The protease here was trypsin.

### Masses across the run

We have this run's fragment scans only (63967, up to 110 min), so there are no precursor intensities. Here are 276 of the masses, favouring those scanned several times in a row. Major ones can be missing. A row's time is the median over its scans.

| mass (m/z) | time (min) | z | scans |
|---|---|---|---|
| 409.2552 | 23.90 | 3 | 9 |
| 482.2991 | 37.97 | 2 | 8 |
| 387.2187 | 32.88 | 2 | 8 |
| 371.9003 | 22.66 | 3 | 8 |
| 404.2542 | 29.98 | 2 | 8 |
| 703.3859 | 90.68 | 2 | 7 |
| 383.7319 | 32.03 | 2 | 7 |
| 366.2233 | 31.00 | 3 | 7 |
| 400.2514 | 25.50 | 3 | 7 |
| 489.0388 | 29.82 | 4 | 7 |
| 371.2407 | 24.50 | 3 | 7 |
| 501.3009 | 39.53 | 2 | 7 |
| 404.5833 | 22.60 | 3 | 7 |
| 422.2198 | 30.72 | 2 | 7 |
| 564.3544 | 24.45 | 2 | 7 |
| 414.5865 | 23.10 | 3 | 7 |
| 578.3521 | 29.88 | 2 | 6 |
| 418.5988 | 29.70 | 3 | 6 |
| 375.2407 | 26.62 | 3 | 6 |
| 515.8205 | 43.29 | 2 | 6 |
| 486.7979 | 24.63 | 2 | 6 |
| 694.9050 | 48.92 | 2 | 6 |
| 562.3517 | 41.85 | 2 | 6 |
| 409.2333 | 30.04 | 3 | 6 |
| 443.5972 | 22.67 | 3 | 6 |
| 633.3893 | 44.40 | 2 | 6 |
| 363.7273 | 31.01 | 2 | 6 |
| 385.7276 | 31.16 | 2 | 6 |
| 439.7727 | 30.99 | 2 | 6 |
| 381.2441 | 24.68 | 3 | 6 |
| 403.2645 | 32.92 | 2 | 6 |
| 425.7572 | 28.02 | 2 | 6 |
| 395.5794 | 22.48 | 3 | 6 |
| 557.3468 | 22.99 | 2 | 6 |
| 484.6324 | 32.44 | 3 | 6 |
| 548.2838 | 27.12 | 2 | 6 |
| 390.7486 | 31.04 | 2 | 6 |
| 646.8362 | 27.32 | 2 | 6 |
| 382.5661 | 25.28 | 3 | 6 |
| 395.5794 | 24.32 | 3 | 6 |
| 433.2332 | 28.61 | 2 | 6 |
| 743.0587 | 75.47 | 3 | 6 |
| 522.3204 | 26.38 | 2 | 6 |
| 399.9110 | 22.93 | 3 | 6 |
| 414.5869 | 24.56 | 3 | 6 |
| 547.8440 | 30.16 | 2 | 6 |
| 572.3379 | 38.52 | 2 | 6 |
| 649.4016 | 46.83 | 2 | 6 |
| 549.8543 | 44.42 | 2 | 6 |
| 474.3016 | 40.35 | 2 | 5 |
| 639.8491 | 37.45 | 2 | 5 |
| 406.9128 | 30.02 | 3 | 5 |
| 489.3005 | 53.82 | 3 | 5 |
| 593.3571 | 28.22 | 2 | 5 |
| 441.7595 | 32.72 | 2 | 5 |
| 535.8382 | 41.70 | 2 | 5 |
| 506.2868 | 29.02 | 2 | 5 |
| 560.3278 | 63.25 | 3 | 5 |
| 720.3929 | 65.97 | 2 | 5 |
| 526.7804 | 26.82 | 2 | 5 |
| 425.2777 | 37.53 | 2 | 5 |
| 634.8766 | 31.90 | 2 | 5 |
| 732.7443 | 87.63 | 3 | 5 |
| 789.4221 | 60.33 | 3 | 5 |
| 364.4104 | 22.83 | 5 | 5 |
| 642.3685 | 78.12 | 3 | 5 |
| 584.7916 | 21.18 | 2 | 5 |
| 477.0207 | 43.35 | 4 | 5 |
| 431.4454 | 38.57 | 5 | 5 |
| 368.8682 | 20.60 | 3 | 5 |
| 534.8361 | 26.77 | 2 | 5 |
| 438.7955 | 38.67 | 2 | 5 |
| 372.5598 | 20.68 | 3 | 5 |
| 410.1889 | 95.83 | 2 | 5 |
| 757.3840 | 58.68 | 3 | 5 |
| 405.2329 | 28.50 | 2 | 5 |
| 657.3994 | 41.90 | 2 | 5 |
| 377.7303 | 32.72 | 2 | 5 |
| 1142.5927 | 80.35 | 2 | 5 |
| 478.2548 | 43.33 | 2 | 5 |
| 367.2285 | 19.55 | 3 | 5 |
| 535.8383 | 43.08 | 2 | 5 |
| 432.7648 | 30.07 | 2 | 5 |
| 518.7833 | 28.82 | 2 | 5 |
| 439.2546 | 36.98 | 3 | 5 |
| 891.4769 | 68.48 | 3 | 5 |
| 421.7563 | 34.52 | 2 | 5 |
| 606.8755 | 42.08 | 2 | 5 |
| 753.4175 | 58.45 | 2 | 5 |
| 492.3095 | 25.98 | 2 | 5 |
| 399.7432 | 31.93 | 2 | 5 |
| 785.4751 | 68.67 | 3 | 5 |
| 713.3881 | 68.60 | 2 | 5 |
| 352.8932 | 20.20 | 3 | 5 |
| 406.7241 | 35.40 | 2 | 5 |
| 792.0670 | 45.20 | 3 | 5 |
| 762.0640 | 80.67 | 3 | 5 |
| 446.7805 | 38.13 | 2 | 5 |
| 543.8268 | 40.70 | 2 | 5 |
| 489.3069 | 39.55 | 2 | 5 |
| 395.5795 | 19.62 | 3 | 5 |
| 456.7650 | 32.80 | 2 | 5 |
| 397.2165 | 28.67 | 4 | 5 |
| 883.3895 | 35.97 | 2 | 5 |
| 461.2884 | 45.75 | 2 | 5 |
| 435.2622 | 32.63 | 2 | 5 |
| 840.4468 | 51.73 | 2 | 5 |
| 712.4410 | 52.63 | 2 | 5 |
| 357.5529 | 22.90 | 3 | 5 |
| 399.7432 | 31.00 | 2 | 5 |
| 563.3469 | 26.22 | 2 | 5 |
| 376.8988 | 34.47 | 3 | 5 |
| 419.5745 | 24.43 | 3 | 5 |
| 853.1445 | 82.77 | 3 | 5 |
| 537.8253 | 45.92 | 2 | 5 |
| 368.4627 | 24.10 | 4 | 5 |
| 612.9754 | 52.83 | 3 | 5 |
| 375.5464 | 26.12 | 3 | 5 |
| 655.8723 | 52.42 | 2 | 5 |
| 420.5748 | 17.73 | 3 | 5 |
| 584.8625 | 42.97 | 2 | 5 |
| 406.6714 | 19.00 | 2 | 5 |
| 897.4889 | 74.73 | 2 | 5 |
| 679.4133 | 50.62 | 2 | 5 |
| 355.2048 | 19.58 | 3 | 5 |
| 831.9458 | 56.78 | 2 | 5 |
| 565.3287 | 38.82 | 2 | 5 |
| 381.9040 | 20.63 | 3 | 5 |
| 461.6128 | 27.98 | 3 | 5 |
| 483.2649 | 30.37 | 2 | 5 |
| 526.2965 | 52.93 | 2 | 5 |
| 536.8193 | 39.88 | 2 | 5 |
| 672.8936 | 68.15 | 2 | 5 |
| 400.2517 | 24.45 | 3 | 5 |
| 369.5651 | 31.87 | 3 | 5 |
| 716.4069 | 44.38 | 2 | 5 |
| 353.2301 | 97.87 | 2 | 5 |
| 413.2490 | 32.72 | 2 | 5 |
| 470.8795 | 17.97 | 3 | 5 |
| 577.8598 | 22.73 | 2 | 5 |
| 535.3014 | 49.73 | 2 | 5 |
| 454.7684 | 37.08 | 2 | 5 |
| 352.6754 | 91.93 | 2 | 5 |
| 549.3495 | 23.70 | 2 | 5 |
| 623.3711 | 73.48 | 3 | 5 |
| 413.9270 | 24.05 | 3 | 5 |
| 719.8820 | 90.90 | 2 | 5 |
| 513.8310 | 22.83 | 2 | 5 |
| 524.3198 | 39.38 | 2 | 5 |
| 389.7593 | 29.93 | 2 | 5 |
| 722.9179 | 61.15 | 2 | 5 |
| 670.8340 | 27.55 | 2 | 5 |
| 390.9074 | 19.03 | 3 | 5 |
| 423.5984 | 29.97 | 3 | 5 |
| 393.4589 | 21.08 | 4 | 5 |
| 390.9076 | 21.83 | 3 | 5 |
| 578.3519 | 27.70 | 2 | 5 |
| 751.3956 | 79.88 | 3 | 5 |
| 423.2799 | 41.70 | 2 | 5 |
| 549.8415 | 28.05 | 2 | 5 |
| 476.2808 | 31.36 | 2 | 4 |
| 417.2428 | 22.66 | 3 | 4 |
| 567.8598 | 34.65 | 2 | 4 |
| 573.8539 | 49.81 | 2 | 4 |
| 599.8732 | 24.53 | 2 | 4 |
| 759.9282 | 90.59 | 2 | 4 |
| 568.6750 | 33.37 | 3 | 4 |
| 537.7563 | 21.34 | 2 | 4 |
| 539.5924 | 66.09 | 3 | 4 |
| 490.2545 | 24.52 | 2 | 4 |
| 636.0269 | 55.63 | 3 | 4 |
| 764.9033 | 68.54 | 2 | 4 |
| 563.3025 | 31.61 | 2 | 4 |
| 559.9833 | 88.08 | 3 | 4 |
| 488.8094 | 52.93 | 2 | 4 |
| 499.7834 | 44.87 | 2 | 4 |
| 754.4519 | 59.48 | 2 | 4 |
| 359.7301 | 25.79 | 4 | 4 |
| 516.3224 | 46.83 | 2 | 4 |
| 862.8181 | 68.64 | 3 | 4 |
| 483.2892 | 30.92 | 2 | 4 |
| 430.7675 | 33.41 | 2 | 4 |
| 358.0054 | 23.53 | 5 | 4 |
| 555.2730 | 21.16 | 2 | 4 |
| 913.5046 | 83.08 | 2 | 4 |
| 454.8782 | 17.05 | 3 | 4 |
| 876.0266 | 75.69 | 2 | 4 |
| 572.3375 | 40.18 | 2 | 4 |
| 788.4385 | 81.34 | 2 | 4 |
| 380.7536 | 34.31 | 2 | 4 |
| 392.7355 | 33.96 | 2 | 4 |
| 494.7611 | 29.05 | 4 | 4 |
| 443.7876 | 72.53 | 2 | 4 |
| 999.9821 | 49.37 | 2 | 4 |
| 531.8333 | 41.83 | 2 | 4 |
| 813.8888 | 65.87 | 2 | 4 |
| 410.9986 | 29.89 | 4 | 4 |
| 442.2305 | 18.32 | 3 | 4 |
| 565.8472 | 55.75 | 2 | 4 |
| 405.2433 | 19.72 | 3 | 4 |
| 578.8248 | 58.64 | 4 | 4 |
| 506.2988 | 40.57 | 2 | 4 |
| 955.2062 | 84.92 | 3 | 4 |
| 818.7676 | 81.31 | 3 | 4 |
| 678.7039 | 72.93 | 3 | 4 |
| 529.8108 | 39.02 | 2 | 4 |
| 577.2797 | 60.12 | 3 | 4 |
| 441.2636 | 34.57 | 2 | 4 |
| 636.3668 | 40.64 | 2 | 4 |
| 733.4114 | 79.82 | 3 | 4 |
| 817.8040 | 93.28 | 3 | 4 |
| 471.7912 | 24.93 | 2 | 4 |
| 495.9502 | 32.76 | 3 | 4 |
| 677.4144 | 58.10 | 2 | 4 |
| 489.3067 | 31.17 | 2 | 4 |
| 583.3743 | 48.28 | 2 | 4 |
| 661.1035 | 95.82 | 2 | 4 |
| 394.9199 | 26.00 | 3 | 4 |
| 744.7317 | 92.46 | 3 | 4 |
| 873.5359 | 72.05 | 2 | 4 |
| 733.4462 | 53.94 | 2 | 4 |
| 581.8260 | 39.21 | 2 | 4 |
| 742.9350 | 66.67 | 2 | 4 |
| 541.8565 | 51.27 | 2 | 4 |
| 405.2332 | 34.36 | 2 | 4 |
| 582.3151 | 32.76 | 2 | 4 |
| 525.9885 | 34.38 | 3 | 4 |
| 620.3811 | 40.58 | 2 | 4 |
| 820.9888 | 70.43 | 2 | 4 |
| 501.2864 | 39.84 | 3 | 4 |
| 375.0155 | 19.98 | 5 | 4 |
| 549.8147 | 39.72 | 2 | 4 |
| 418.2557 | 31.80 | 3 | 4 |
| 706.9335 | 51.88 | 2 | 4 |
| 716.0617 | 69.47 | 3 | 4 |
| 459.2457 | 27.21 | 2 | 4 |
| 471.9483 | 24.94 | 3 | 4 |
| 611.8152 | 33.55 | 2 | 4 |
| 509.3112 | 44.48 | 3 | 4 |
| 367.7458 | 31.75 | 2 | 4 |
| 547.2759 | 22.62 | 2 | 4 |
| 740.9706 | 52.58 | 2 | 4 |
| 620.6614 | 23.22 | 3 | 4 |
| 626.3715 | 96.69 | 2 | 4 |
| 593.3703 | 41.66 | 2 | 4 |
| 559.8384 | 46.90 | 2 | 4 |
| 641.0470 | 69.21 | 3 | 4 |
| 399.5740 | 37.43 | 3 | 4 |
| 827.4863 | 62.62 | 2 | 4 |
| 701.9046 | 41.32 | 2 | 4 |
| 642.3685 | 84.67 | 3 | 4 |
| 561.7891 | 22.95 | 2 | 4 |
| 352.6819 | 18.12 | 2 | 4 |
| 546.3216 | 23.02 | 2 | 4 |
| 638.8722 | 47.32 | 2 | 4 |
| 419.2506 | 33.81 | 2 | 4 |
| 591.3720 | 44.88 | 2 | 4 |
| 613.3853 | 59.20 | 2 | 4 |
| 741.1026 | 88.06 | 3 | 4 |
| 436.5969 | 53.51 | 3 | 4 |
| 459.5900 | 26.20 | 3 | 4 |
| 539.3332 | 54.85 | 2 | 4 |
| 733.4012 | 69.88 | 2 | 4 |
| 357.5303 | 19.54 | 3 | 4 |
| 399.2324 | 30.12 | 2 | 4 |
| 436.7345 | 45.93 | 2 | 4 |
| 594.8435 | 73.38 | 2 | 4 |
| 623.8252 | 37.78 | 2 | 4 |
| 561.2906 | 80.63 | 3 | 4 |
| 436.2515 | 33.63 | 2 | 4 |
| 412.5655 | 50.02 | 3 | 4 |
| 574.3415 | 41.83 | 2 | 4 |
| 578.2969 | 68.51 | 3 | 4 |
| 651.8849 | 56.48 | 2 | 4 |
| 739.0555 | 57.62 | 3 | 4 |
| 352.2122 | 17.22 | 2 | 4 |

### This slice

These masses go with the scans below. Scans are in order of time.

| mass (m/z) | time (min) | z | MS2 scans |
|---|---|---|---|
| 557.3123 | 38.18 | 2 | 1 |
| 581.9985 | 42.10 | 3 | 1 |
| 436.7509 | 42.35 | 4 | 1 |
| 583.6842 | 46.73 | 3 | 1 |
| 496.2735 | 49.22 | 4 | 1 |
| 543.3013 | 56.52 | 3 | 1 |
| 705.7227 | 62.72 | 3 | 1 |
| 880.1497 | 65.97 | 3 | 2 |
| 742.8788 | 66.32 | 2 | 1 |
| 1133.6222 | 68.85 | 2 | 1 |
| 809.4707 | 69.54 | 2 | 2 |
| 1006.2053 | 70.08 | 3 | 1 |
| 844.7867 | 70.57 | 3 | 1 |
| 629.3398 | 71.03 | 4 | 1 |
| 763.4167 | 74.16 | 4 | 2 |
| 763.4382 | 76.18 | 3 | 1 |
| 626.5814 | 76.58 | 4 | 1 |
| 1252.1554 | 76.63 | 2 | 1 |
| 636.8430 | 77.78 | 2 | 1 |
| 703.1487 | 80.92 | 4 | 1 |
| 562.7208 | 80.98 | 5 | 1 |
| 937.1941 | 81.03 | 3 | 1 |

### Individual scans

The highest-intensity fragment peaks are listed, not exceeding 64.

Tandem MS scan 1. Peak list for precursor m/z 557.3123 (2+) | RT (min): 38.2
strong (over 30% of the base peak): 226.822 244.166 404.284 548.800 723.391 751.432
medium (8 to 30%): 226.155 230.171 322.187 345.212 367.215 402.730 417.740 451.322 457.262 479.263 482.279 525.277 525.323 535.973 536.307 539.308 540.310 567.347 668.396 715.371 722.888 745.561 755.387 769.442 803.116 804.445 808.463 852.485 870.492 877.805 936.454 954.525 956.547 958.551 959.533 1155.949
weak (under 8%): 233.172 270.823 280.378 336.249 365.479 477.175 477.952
Best match: no confident match

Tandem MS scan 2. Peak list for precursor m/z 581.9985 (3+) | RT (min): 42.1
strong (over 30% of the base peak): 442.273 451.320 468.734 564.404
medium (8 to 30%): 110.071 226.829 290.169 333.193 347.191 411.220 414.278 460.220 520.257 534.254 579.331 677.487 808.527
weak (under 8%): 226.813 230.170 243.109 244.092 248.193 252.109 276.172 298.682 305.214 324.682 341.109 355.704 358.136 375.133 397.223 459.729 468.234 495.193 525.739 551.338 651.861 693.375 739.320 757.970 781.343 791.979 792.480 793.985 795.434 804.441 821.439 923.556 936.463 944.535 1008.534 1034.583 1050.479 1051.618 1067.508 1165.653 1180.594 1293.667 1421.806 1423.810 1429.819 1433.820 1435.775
Best match: (tmtpro)-HHNQDMIIK(tmtpro) (secure, 99%)
Fragment annotation: b5^2 = 468.734, y2 = 564.404, b1 = 442.273, y1 = 451.320, b3^2 = 347.191, b5-NH3^2 = 460.220, b6^2 = 534.254, b4^2 = 411.220, y3 = 677.487, Imm-H = 110.071, a1 = 414.278, b2 = 579.331, b2^2 = 290.169, y4 = 808.527, intact tag = 305.214, b5-H2O^2 = 459.729, int. NQD = 358.136, int. HNQD = 495.193, y5 = 923.556, b6-NH3^2 = 525.739, a2 = 551.338, b5 = 936.463, b3 = 693.375, int. HN = 252.109, int. NQ = 243.109, b6 = 1067.508, y6 = 1051.618, y8^2 = 651.861, int. QDM = 375.133, int. QD = 244.092, y6-NH3 = 1034.583, y7 = 1165.653, b7 = 1180.594, b6-NH3 = 1050.479, b8 = 1293.667, b4 = 821.439

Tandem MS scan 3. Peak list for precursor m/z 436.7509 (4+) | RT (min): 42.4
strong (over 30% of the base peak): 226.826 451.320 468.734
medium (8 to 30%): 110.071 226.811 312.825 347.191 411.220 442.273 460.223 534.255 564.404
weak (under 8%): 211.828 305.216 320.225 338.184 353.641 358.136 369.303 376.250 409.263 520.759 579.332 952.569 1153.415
Same neutral mass as scan 2, at another charge and at about the same time. Shared peaks include scan 2's b1, b2, b3^2, b4^2, b5^2, b6^2, y1 and y2.
Best match: (tmtpro)-HHNQDMIIK(tmtpro) (secure, 99%)
Fragment annotation: b5^2 = 468.734, y1 = 451.320, y2 = 564.404, b3^2 = 347.191, b6^2 = 534.255, b5-NH3^2 = 460.223, b1 = 442.273, b5^3 = 312.825, b4^2 = 411.220, Imm-H = 110.071, intact tag = 305.216, b2 = 579.332, int. NQD = 358.136, b3-H2O^2 = 338.184

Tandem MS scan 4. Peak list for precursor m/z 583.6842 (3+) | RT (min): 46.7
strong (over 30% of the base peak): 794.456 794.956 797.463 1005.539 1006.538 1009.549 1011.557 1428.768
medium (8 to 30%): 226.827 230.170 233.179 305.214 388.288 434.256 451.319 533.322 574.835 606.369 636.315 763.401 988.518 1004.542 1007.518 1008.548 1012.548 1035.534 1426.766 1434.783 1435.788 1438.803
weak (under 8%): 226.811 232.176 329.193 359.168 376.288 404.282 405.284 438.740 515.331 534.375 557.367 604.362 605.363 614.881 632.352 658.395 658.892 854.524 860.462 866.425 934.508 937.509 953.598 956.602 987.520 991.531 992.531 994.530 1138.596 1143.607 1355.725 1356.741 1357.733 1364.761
Best match: (tmtpro)-ESDVMK(tmtpro)K(tmtpro) (probable, 90%)
Fragment annotation: b1 = 434.256, b3 = 636.315, y1 = 451.319, intact tag = 305.214, y5-NH3^2 = 606.369, y4^2 = 557.367, y5^2 = 614.881, y6^2+i = 658.892, b5 = 866.425, y6^2 = 658.395

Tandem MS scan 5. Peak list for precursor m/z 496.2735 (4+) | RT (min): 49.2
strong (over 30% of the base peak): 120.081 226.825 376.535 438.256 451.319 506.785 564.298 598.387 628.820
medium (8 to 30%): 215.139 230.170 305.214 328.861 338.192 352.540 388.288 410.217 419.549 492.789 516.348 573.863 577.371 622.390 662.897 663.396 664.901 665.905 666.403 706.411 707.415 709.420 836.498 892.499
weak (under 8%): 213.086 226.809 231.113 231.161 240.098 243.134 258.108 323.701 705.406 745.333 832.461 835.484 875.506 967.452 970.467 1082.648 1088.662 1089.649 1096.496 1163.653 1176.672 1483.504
Best match: (tmtpro)-RVWEHDEQFK(tmtpro) (secure, 99%)
Fragment annotation: y1 = 451.319, b6^2 = 564.298, b6^3 = 376.535, y2 = 598.387, b4^2 = 438.256, b7^2 = 628.820, b5^2 = 506.785, Imm-F = 120.081, b7^3 = 419.549, intact tag = 305.214, b5^3 = 338.192, y3-NH3 = 709.420, int. EQ-H2O = 240.098, b4 = 875.506, b1^2 = 231.161, int. EQ = 258.108

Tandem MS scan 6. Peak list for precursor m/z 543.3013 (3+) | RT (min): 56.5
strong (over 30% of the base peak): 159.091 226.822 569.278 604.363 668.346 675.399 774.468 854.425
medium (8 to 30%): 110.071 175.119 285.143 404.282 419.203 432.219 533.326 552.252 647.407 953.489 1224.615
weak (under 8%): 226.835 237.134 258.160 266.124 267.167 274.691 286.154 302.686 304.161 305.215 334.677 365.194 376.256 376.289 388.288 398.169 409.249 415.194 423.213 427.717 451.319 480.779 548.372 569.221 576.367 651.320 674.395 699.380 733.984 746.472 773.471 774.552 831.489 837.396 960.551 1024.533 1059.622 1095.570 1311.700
Best match: (tmtpro)-VEAAVWVHQER (secure, 99%)
Fragment annotation: b4 = 675.399, y4 = 569.278, b3 = 604.363, y6 = 854.425, b5 = 774.468, y5 = 668.346, Imm-W = 159.091, b2 = 533.326, y4^2 = 285.143, y3 = 432.219, b1 = 404.282, y6-NH3^2 = 419.203, Imm-H = 110.071, y7 = 953.489, y1 = 175.119, a4 = 647.407, y4-NH3 = 552.252, y10 = 1224.615, a3 = 576.367, y8 = 1024.533, y2-H2O = 286.154, y3-NH3 = 415.194, y2 = 304.161, int. VH = 237.134, y6^2 = 427.717, b6 = 960.551, y5^2 = 334.677, a5 = 746.472, intact tag = 305.215, a1 = 376.289, y6-NH3 = 837.396, int. HQ = 266.124, int. WVH = 423.213, y9 = 1095.570, y5-NH3 = 651.320, int. VHQ = 365.194, b7 = 1059.622

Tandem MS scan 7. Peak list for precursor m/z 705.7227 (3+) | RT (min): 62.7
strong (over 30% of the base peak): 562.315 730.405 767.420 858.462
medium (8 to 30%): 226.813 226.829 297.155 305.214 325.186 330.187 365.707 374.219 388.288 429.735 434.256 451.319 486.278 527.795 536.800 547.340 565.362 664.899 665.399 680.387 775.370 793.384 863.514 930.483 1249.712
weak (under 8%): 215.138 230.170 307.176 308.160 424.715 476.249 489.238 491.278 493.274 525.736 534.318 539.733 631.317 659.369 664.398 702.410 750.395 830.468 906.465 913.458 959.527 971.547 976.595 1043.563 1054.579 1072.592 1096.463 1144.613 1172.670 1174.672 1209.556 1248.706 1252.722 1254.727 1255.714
Best match: (tmtpro)-EGAPAQITLYSDNK(tmtpro) (secure, 99%)
Fragment annotation: b3 = 562.315, b6 = 858.462, y4 = 767.420, b5 = 730.405, int. PAQ = 297.155, y5 = 930.483, y1 = 451.319, y2 = 565.362, b1 = 434.256, y3 = 680.387, intact tag = 305.214, a3 = 534.318, b8-H2O = 1054.579, y6 = 1043.563, b7 = 971.547, int. IT = 215.138, b2 = 491.278, y4-NH3 = 750.395, y7 = 1144.613, a5 = 702.410, a6 = 830.468, b8 = 1072.592, y5-NH3 = 913.458, b4 = 659.369

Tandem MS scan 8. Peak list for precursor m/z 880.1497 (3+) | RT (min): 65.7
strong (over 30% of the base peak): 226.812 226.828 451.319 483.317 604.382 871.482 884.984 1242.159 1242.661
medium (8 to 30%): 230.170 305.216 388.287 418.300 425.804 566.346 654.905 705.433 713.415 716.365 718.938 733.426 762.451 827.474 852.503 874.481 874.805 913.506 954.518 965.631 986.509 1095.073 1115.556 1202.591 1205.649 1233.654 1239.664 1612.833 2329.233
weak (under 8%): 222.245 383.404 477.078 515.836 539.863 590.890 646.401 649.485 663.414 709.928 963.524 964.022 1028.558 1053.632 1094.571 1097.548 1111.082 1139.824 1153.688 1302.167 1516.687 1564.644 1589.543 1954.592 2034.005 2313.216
Best match: (tmtpro)-LK(tmtpro)DLETQSQ(deam)DGTFDK(tmtpro) (secure, 99%)
Fragment annotation: b3^2 = 483.317, y1 = 451.319, y5 = 871.482, b5^2 = 604.382, p-NH3^3 = 874.481, y3 = 713.415, y6 = 986.509, y2 = 566.346, b7^2 = 718.938, b8^2 = 762.451, y8 = 1202.591, b6^2 = 654.905, b3 = 965.631, intact tag = 305.216, b1 = 418.300, y7 = 1115.556, b12-H2O^2 = 954.518, b2^2 = 425.804, b12^2+i = 964.022, b4^2 = 539.863, y7-H2O = 1097.548, b7-H2O^2 = 709.928, b14^2 = 1094.571, y14^2 = 1111.082, b13-NH3^2 = 1028.558, b12^2 = 963.524, b6-NH3^2 = 646.401

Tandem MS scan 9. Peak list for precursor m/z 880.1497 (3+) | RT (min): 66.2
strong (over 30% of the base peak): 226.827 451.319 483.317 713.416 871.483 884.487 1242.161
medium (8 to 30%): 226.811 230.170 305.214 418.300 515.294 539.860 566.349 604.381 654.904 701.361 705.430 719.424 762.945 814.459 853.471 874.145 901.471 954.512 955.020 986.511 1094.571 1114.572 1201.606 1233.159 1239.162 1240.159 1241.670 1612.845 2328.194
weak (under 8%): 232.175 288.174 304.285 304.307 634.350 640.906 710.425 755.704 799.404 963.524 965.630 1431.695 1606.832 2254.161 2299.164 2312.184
The same precursor as scan 8. A modification may sit on another residue here, which would move the fragments between the two sites. The peaks in common include that scan's b6^2, b12^2, b14^2, y1, y2, y3, y5 and y6.
Best match: (tmtpro)-LK(tmtpro)DLETQ(deam)SQDGTFDK(tmtpro) (secure, 99%)
Fragment annotation: y1 = 451.319, y5 = 871.483, b3^2 = 483.317, b10^2 = 884.487, y3 = 713.416, y6 = 986.511, b7^2 = 719.424, y2 = 566.349, b5^2 = 604.381, b8^2 = 762.945, p-H2O^3 = 874.145, y8 = 1201.606, b12-NH3^2 = 955.020, b1 = 418.300, intact tag = 305.214, b6^2 = 654.904, b14^2 = 1094.571, b4^2 = 539.860, b12-H2O^2 = 954.512, y4 = 814.459, y5-H2O = 853.471, y7 = 1114.572, b7-H2O^2 = 710.425, y10 = 1431.695, b3 = 965.630, b12^2 = 963.524

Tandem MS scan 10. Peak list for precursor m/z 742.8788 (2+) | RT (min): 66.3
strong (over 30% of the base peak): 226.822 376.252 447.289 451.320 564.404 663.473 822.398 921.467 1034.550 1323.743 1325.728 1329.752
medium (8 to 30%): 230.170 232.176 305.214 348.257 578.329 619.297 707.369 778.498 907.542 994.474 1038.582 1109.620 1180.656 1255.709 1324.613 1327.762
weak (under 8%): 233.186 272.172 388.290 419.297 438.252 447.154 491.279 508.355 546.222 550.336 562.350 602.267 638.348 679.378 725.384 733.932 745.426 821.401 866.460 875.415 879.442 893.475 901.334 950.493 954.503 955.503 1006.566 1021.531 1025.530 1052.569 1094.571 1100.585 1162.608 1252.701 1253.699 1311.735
Best match: (tmtpro)-ADFIDQMANR (probable, 90%)
Fragment annotation: b1 = 376.252, y5 = 619.297, intact tag = 305.214, a1 = 348.257, y8 = 994.474, b5 = 866.460, b2 = 491.279, b3 = 638.348, y5-NH3 = 602.267
Another precursor seems to contribute: (tmtpro)-AAMEDVLK(tmtpro) (2+), giving b2 = 447.289, y1 = 451.320, y2 = 564.404, b3 = 578.329, y3 = 663.473, b4 = 707.369, y4 = 778.498, b5 = 822.398, y5 = 907.542, b6 = 921.467, b7 = 1034.550, y6 = 1038.582, y7 = 1109.620

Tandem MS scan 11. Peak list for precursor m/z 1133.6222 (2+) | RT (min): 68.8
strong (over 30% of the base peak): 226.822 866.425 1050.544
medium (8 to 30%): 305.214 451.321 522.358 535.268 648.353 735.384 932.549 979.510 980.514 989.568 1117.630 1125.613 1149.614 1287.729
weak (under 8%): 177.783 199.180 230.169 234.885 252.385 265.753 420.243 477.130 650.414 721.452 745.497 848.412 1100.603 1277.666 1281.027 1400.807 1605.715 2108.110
Best match: (tmtpro)-DDLSMIAVQGPNAQAK(tmtpro) (secure, 99%)
Fragment annotation: b7 = 1050.544, b5 = 866.425, b2 = 535.268, y7 = 989.568, y1 = 451.321, b6+i = 980.514, b6 = 979.510, y2 = 522.358, y8 = 1117.630, b4 = 735.384, b8 = 1149.614, b3 = 648.353, y6 = 932.549, y10 = 1287.729, intact tag = 305.214, y8-NH3 = 1100.603, y3 = 650.414, b9 = 1277.666, b1 = 420.243, y4 = 721.452, b5-H2O = 848.412, y11 = 1400.807

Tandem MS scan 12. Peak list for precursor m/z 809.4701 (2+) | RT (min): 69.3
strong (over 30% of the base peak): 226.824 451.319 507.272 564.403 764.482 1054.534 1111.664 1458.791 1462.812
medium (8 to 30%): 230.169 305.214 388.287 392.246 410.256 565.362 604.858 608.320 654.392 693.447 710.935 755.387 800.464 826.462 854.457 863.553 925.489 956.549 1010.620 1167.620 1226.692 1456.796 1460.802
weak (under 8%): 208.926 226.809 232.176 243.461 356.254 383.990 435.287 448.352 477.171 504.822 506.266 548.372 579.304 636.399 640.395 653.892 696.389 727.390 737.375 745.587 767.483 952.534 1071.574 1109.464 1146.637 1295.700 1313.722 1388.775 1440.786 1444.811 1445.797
Best match: (tmtpro)-SN(deam)TFVAELK(tmtpro) (secure, 99%)
Fragment annotation: b2 = 507.272, y7 = 1111.664, y1 = 451.319, y4 = 764.482, b7 = 1054.534, y2 = 564.403, b5 = 854.457, b1 = 392.246, intact tag = 305.214, y3 = 693.447, b6 = 925.489, y6 = 1010.620, y8 = 1226.692, b8 = 1167.620, b4 = 755.387, b3 = 608.320, p-H2O^2 = 800.464, a5 = 826.462, y5 = 863.553, a4 = 727.390, b4-H2O = 737.375

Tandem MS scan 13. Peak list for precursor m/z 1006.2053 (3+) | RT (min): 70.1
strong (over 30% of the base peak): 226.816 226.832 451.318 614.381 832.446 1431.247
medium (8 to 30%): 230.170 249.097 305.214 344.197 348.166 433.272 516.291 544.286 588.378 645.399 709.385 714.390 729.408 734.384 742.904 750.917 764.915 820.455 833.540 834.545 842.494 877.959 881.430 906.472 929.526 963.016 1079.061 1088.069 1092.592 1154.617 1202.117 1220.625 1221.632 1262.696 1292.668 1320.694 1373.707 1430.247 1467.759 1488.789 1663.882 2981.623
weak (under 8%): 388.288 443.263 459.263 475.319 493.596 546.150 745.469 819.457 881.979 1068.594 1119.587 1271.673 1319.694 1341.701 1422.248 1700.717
Best match: (tmtpro)-QFEGDNK(tmtpro)TPEGLYSIDYK(tmtpro) (secure, 99%)
Fragment annotation: y2 = 614.381, y1 = 451.318, b8^2 = 764.915, y10 = 1488.789, y3 = 729.408, y5 = 929.526, b1 = 433.272, b5 = 881.430, b16^2 = 1202.117, intact tag = 305.214, b12^2 = 963.016, y8 = 1262.696, b10^2 = 877.959, y4 = 842.494, y6 = 1092.592, b3 = 709.385, y17^2 = 1292.668, y15^2 = 1154.617, b7^2 = 714.390, b11^2 = 906.472, b14-H2O^2 = 1079.061, b14^2 = 1088.069, y13^2 = 1068.594

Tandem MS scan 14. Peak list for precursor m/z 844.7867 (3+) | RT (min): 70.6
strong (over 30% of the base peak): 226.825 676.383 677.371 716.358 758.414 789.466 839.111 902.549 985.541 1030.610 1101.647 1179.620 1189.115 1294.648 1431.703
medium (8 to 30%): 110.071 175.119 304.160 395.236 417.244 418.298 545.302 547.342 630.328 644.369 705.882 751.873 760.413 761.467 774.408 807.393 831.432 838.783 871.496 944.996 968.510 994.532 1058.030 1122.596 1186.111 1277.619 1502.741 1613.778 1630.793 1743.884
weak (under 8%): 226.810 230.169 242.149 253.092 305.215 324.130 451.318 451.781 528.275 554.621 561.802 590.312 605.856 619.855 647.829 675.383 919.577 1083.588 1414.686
Best match: (tmtpro)-LEEIIQAHDGHNLNVQLER (secure, 99%)
Fragment annotation: y10 = 1179.620, b4 = 789.466, b3 = 676.383, y11 = 1294.648, y8 = 985.541, b5 = 902.549, p-NH3^3 = 839.111, y12 = 1431.703, b9^2 = 677.371, y12^2 = 716.358, y6 = 758.414, b6 = 1030.610, b7 = 1101.647, y7 = 871.496, y13 = 1502.741, y9 = 1122.596, b10^2 = 705.882, Imm-H = 110.071, b12^2 = 831.432, y1 = 175.119, y14 = 1630.793, b1 = 418.298, b14^2 = 944.996, p-H2O^3 = 838.783, y13^2 = 751.873, b11^2 = 774.408, y4 = 545.302, y15 = 1743.884, b2 = 547.342, y14-NH3^2 = 807.393, y8-NH3 = 968.510, y5 = 644.369, y3 = 417.244, a4 = 761.467, y14-NH3 = 1613.778, y18^2 = 1058.030, y2 = 304.160, y11-NH3 = 1277.619, b15^2 = 994.532, int. HD = 253.092, int. IQ = 242.149, y11^2 = 647.829, y9^2 = 561.802, b8^2 = 619.855, y10^2 = 590.312, intact tag = 305.215, y12-NH3 = 1414.686, y4-NH3 = 528.275, int. AHD = 324.130

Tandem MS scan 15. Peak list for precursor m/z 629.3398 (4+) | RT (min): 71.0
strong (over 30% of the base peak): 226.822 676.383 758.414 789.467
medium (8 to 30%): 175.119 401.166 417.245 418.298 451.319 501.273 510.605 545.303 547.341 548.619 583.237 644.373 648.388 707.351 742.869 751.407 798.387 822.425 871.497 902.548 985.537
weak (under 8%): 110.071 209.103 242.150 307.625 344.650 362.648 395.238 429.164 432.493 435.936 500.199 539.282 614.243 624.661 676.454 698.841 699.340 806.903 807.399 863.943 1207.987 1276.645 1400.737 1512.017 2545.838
Against scan 14, the neutral mass is about 18.01 Da lighter. Recurring here: scan 14's b5, y1, y3, y4, y5, y6, y7 and y8. Shifted by that mass, divided by the ion's charge: that scan's b12^2 to 822.425, y11 to 1276.645, y12^2 to 707.351, y13^2 to 742.869.
Best match: (tmtpro)-LEEIIQAHD(-h2o)GHNLNVQLER (probable, 85%) or none of these (outside chance, 15%)
Fragment annotation: b3 = 676.383, b4 = 789.467, y6 = 758.414, y12^2 = 707.351, b12^3 = 548.619, y5 = 644.373, b1 = 418.298, y4 = 545.303, y14-NH3^2 = 798.387, y7 = 871.497, b2 = 547.341, y13^2 = 742.869, b5 = 902.548, y1 = 175.119, y8 = 985.537, y3 = 417.245, b11^3 = 510.605, a3 = 648.388, b12^2 = 822.425, y12-NH3^2+i = 699.340, y12-NH3^2 = 698.841, Imm-H = 110.071, y14^2+i = 807.399, y11 = 1276.645, y14^2 = 806.903, int. IQ = 242.150, int. AH = 209.103, int. HD(-h2o)GH = 429.164

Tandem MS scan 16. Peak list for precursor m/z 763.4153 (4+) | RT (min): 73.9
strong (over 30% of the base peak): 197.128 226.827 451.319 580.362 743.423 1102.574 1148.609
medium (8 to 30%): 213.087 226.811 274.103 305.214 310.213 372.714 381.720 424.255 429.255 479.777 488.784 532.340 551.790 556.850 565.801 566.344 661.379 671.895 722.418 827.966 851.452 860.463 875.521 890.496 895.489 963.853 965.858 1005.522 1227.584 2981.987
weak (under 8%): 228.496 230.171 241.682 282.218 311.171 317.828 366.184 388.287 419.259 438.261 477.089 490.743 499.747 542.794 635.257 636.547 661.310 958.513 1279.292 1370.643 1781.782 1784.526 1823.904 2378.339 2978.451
Best match: (tmtpro)-NIETLTGDLAQM(ox)TTENK(tmtpro)DK(tmtpro) (secure, 99%)
Fragment annotation: y1 = 451.319, b8 = 1148.609, b3 = 661.379, y7^2 = 722.418, y6^2 = 671.895, y2 = 566.344, int. TGD = 274.103, b5 = 875.521, y4^2 = 556.850, y9-NH3^2 = 851.452, y10^2 = 895.489, b2 = 532.340, intact tag = 305.214, b1 = 419.259

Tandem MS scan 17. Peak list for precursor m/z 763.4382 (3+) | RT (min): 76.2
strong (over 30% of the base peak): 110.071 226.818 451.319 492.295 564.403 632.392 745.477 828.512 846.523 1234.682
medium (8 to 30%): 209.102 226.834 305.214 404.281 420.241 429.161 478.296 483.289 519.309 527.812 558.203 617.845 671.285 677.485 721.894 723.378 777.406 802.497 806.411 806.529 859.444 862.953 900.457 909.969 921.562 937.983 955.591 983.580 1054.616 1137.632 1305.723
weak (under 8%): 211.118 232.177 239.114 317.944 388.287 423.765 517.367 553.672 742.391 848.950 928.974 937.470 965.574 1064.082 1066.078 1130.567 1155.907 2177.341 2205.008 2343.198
Best match: (tmtpro)-VDLITHAPSEDELLK(tmtpro) (secure, 99%)
Fragment annotation: y1 = 451.319, b5 = 846.523, y8 = 1234.682, y2 = 564.403, Imm-H = 110.071, b4 = 745.477, b5-H2O = 828.512, b6^2 = 492.295, b3 = 632.392, b2 = 519.309, b7^2 = 527.812, y3 = 677.485, b6-H2O^2 = 483.289, b6 = 983.580, y5 = 921.562, y4 = 806.529, b12^2 = 806.411, b7 = 1054.616, int. PSED = 429.161, int. PSEDE = 558.203, y9 = 1305.723, int. PSEDEL = 671.285, intact tag = 305.214, y8^2 = 617.845, b1 = 404.281, y7 = 1137.632, int. HA = 209.102, y10^2 = 721.894, b13^2 = 862.953, a6 = 955.591, b6-H2O = 965.574, int. TH-CO = 211.118, int. TH = 239.114

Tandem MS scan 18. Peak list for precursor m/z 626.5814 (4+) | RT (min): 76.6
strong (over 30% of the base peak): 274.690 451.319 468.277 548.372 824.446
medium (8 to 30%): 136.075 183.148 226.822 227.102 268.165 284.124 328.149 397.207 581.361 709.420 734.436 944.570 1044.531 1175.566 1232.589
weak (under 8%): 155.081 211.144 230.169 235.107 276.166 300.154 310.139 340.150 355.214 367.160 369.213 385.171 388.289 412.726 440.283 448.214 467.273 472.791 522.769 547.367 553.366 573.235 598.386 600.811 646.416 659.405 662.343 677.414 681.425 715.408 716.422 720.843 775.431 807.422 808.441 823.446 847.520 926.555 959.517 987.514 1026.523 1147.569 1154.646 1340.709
Best match: (tmtpro)-YLQDYGMGPETPLGEPK(tmtpro) (secure, 99%)
Fragment annotation: y2 = 548.372, b4 = 824.446, y2^2 = 274.690, b1 = 468.277, y1 = 451.319, b2 = 581.361, b6 = 1044.531, Imm-Y = 136.075, y4 = 734.436, b3 = 709.420, y6 = 944.570, b7 = 1175.566, int. PLGE = 397.207, int. PE = 227.102, int. PLG = 268.165, b8 = 1232.589, int. GPE = 284.124, int. PET = 328.149, int. PL-CO = 183.148, int. PET-H2O = 310.139, b5 = 987.514, int. GP = 155.081, y6^2 = 472.791, int. TPLG = 369.213, int. GPET = 385.171, int. PL = 211.144, a1 = 440.283, y4-H2O = 716.422, y5 = 847.520, y3 = 677.414, int. LGE = 300.154, b4-NH3 = 807.422, y3-H2O = 659.405, a7 = 1147.569, a5 = 959.517, a2 = 553.366, y6-H2O = 926.555, a3 = 681.425, b6-H2O = 1026.523

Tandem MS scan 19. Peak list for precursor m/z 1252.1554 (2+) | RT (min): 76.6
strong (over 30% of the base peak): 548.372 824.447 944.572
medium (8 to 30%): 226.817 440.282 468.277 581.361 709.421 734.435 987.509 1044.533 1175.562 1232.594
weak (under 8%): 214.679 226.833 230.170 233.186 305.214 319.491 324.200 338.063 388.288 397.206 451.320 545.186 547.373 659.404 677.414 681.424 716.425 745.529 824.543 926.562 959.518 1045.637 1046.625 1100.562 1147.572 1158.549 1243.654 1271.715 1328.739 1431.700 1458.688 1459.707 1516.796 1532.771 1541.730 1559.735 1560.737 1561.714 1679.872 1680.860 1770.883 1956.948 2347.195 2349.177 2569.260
The same neutral mass as scan 18, at another charge and at about the same time. Shared peaks include scan 18's b6, b7, b8, y1, y2, y3, y4 and y6.
Best match: (tmtpro)-YLQDYGMGPETPLGEPK(tmtpro) (secure, 99%)
Fragment annotation: y2 = 548.372, y6 = 944.572, b4 = 824.447, b1 = 468.277, y4 = 734.435, b2 = 581.361, b8 = 1232.594, b6 = 1044.533, b7 = 1175.562, b5 = 987.509, b3 = 709.421, a1 = 440.282, b11+i = 1560.737, y10 = 1328.739, y1 = 451.320, b10 = 1458.688, b11 = 1559.735, y3 = 677.414, y9 = 1271.715, a7 = 1147.572, intact tag = 305.214, y3-H2O = 659.404, int. PLGE = 397.206, a3 = 681.424, y12 = 1516.796, b11-H2O = 1541.730, y6-H2O = 926.562, a5 = 959.518, y4-H2O = 716.425, y13 = 1679.872, b7-NH3 = 1158.549

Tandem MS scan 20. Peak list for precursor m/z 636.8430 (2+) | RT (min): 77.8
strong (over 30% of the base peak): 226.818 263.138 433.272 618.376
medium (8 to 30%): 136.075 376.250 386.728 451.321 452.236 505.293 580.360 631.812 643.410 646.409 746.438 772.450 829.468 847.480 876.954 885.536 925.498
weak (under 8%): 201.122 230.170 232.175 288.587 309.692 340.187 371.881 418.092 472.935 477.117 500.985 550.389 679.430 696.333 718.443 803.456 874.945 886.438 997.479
Best match: (tmtpro)-AELQTYPF (secure, 99%)
Fragment annotation: y2 = 263.138, b3 = 618.376, b2 = 505.293, b4 = 746.438, Imm-Y = 136.075, b5 = 847.480, b5-H2O = 829.468, b1 = 376.250, a4 = 718.443

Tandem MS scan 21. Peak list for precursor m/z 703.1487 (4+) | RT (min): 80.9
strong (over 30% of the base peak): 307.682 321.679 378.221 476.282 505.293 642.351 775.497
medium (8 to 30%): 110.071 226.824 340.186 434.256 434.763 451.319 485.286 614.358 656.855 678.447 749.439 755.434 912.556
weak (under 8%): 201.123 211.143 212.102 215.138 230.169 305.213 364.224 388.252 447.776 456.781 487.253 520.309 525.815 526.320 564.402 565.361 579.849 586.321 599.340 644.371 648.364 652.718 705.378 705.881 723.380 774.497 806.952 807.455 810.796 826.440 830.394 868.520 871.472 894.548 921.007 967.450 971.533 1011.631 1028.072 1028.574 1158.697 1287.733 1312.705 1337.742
Best match: (tmtpro)-EAHIITVEDPIEFVHPNLK(tmtpro) (secure, 99%)
Fragment annotation: b3^2 = 321.679, y4 = 775.497, b3 = 642.351, b2 = 505.293, b4^2 = 378.221, b6-H2O^2 = 476.282, Imm-H = 110.071, y10^2 = 749.439, b9^2 = 656.855, y1 = 451.319, b6^2 = 485.286, b5^2 = 434.763, y5 = 912.556, y3 = 678.447, a3 = 614.358, b4 = 755.434, b1 = 434.256, int. PIE = 340.186, y5^2 = 456.781, int. PIEF = 487.253, y2 = 564.402, y14^2 = 971.533, y11^2+i = 807.455, y12^2 = 871.472, int. PIEFVH = 723.380, y8^2 = 644.371, y15^2+i = 1028.574, y4^2 = 388.252, intact tag = 305.213, int. PIEFV = 586.321, y7^2 = 579.849, y13^2 = 921.007, y11^2 = 806.952, y6 = 1011.631, b12^2 = 826.440, b10^2+i = 705.881, b10^2 = 705.378, b5 = 868.520, int. TV = 201.123, y15^2 = 1028.072, b8^2 = 599.340, y7 = 1158.697, b9 = 1312.705, int. PI = 211.143, b7-H2O^2 = 525.815, y8 = 1287.733, int. PN = 212.102, int. IT = 215.138

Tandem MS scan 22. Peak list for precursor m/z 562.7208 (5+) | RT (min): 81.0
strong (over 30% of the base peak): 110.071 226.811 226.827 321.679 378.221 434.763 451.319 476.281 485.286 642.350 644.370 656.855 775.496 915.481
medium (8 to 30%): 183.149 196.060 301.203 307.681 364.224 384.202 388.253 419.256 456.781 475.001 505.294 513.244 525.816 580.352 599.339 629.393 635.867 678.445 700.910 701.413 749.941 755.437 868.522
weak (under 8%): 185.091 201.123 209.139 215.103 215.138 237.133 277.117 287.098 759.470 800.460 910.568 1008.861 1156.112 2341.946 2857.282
The same neutral mass as scan 21, in a different charge state and at about the same time. Recurring here: scan 21's b8^2, b9^2, y1, y3, y4, y4^2, y5^2 and y8^2.
Best match: (tmtpro)-EAHIITVEDPIEFVHPNLK(tmtpro) (secure, 99%)
Fragment annotation: b6-H2O^2 = 476.281, b3^2 = 321.679, y4 = 775.496, b4^2 = 378.221, b9^2 = 656.855, y8^2 = 644.370, b6^2 = 485.286, b3 = 642.350, y1 = 451.319, b5^2 = 434.763, Imm-H = 110.071, b7-H2O^2 = 525.816, b2 = 505.294, b4 = 755.437, int. EFVH = 513.244, y5^2 = 456.781, b8^2 = 599.339, y3 = 678.445, y4^2 = 388.253, y9^2+i = 701.413, b5 = 868.522, int. FVH = 384.202, y9^2 = 700.910, int. TV = 201.123, int. EF = 277.117, int. IT = 215.138, int. VH = 237.133, int. VH-CO = 209.139

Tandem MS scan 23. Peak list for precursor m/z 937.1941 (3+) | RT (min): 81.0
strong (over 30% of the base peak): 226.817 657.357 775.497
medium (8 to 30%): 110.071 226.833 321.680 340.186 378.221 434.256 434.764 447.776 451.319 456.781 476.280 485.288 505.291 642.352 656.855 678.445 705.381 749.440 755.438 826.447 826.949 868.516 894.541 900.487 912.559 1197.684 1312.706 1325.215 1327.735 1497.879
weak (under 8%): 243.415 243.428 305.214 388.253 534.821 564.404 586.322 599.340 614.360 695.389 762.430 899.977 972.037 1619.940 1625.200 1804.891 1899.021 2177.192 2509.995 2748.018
The same neutral mass as scan 21, in a different charge state and at about the same time. The peaks in common include that scan's y1, y2, y3, y4, y4^2, y5, y5^2 and y10^2.
Best match: (tmtpro)-EAHIITVEDPIEFVHPNLK(tmtpro) (secure, 99%)
Fragment annotation: y4 = 775.497, b9^2+i = 657.357, b9^2 = 656.855, b3 = 642.352, b9 = 1312.706, b12^2+i = 826.949, b4 = 755.438, b5 = 868.516, y1 = 451.319, y10^2 = 749.440, b12^2 = 826.447, b10^2 = 705.381, b1 = 434.256, y5 = 912.559, b6^2 = 485.288, y3 = 678.445, Imm-H = 110.071, b3^2 = 321.680, y10 = 1497.879, y5^2 = 456.781, b2 = 505.291, b4^2 = 378.221, b6-H2O^2 = 476.280, int. PIE = 340.186, b5^2 = 434.764, b8 = 1197.684, y2 = 564.404, a3 = 614.360, b13^2 = 899.977, b8^2 = 599.340, b7^2 = 534.821, int. PIEFV = 586.322, y4^2 = 388.253, intact tag = 305.214

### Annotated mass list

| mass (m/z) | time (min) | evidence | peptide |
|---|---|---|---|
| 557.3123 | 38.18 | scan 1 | not assigned |
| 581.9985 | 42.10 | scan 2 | (tmtpro)-HHNQDMIIK(tmtpro) |
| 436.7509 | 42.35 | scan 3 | (tmtpro)-HHNQDMIIK(tmtpro) |
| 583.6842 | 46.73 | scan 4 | (tmtpro)-ESDVMK(tmtpro)K(tmtpro) |
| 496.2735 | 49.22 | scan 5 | (tmtpro)-RVWEHDEQFK(tmtpro) |
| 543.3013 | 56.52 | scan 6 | (tmtpro)-VEAAVWVHQER |
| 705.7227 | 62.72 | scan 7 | (tmtpro)-EGAPAQITLYSDNK(tmtpro) |
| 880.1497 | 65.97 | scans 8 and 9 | (tmtpro)-LK(tmtpro)DLETQSQ(deam)DGTFDK(tmtpro) |
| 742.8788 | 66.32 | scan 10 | (tmtpro)-ADFIDQMANR |
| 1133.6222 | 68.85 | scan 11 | (tmtpro)-DDLSMIAVQGPNAQAK(tmtpro) |
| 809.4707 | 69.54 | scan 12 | (tmtpro)-SN(deam)TFVAELK(tmtpro) |
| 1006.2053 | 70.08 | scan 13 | (tmtpro)-QFEGDNK(tmtpro)TPEGLYSIDYK(tmtpro) |
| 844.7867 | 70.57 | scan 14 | (tmtpro)-LEEIIQAHDGHNLNVQLER |
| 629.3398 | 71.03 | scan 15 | (tmtpro)-LEEIIQAHD(-h2o)GHNLNVQLER |
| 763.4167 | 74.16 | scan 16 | (tmtpro)-NIETLTGDLAQM(ox)TTENK(tmtpro)DK(tmtpro) |
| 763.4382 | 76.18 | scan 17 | (tmtpro)-VDLITHAPSEDELLK(tmtpro) |
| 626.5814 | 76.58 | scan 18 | (tmtpro)-YLQDYGMGPETPLGEPK(tmtpro) |
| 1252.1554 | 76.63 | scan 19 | (tmtpro)-YLQDYGMGPETPLGEPK(tmtpro) |
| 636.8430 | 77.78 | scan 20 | (tmtpro)-AELQTYPF |
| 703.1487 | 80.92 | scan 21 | (tmtpro)-EAHIITVEDPIEFVHPNLK(tmtpro) |
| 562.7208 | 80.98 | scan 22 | (tmtpro)-EAHIITVEDPIEFVHPNLK(tmtpro) |
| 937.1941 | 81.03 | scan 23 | (tmtpro)-EAHIITVEDPIEFVHPNLK(tmtpro) |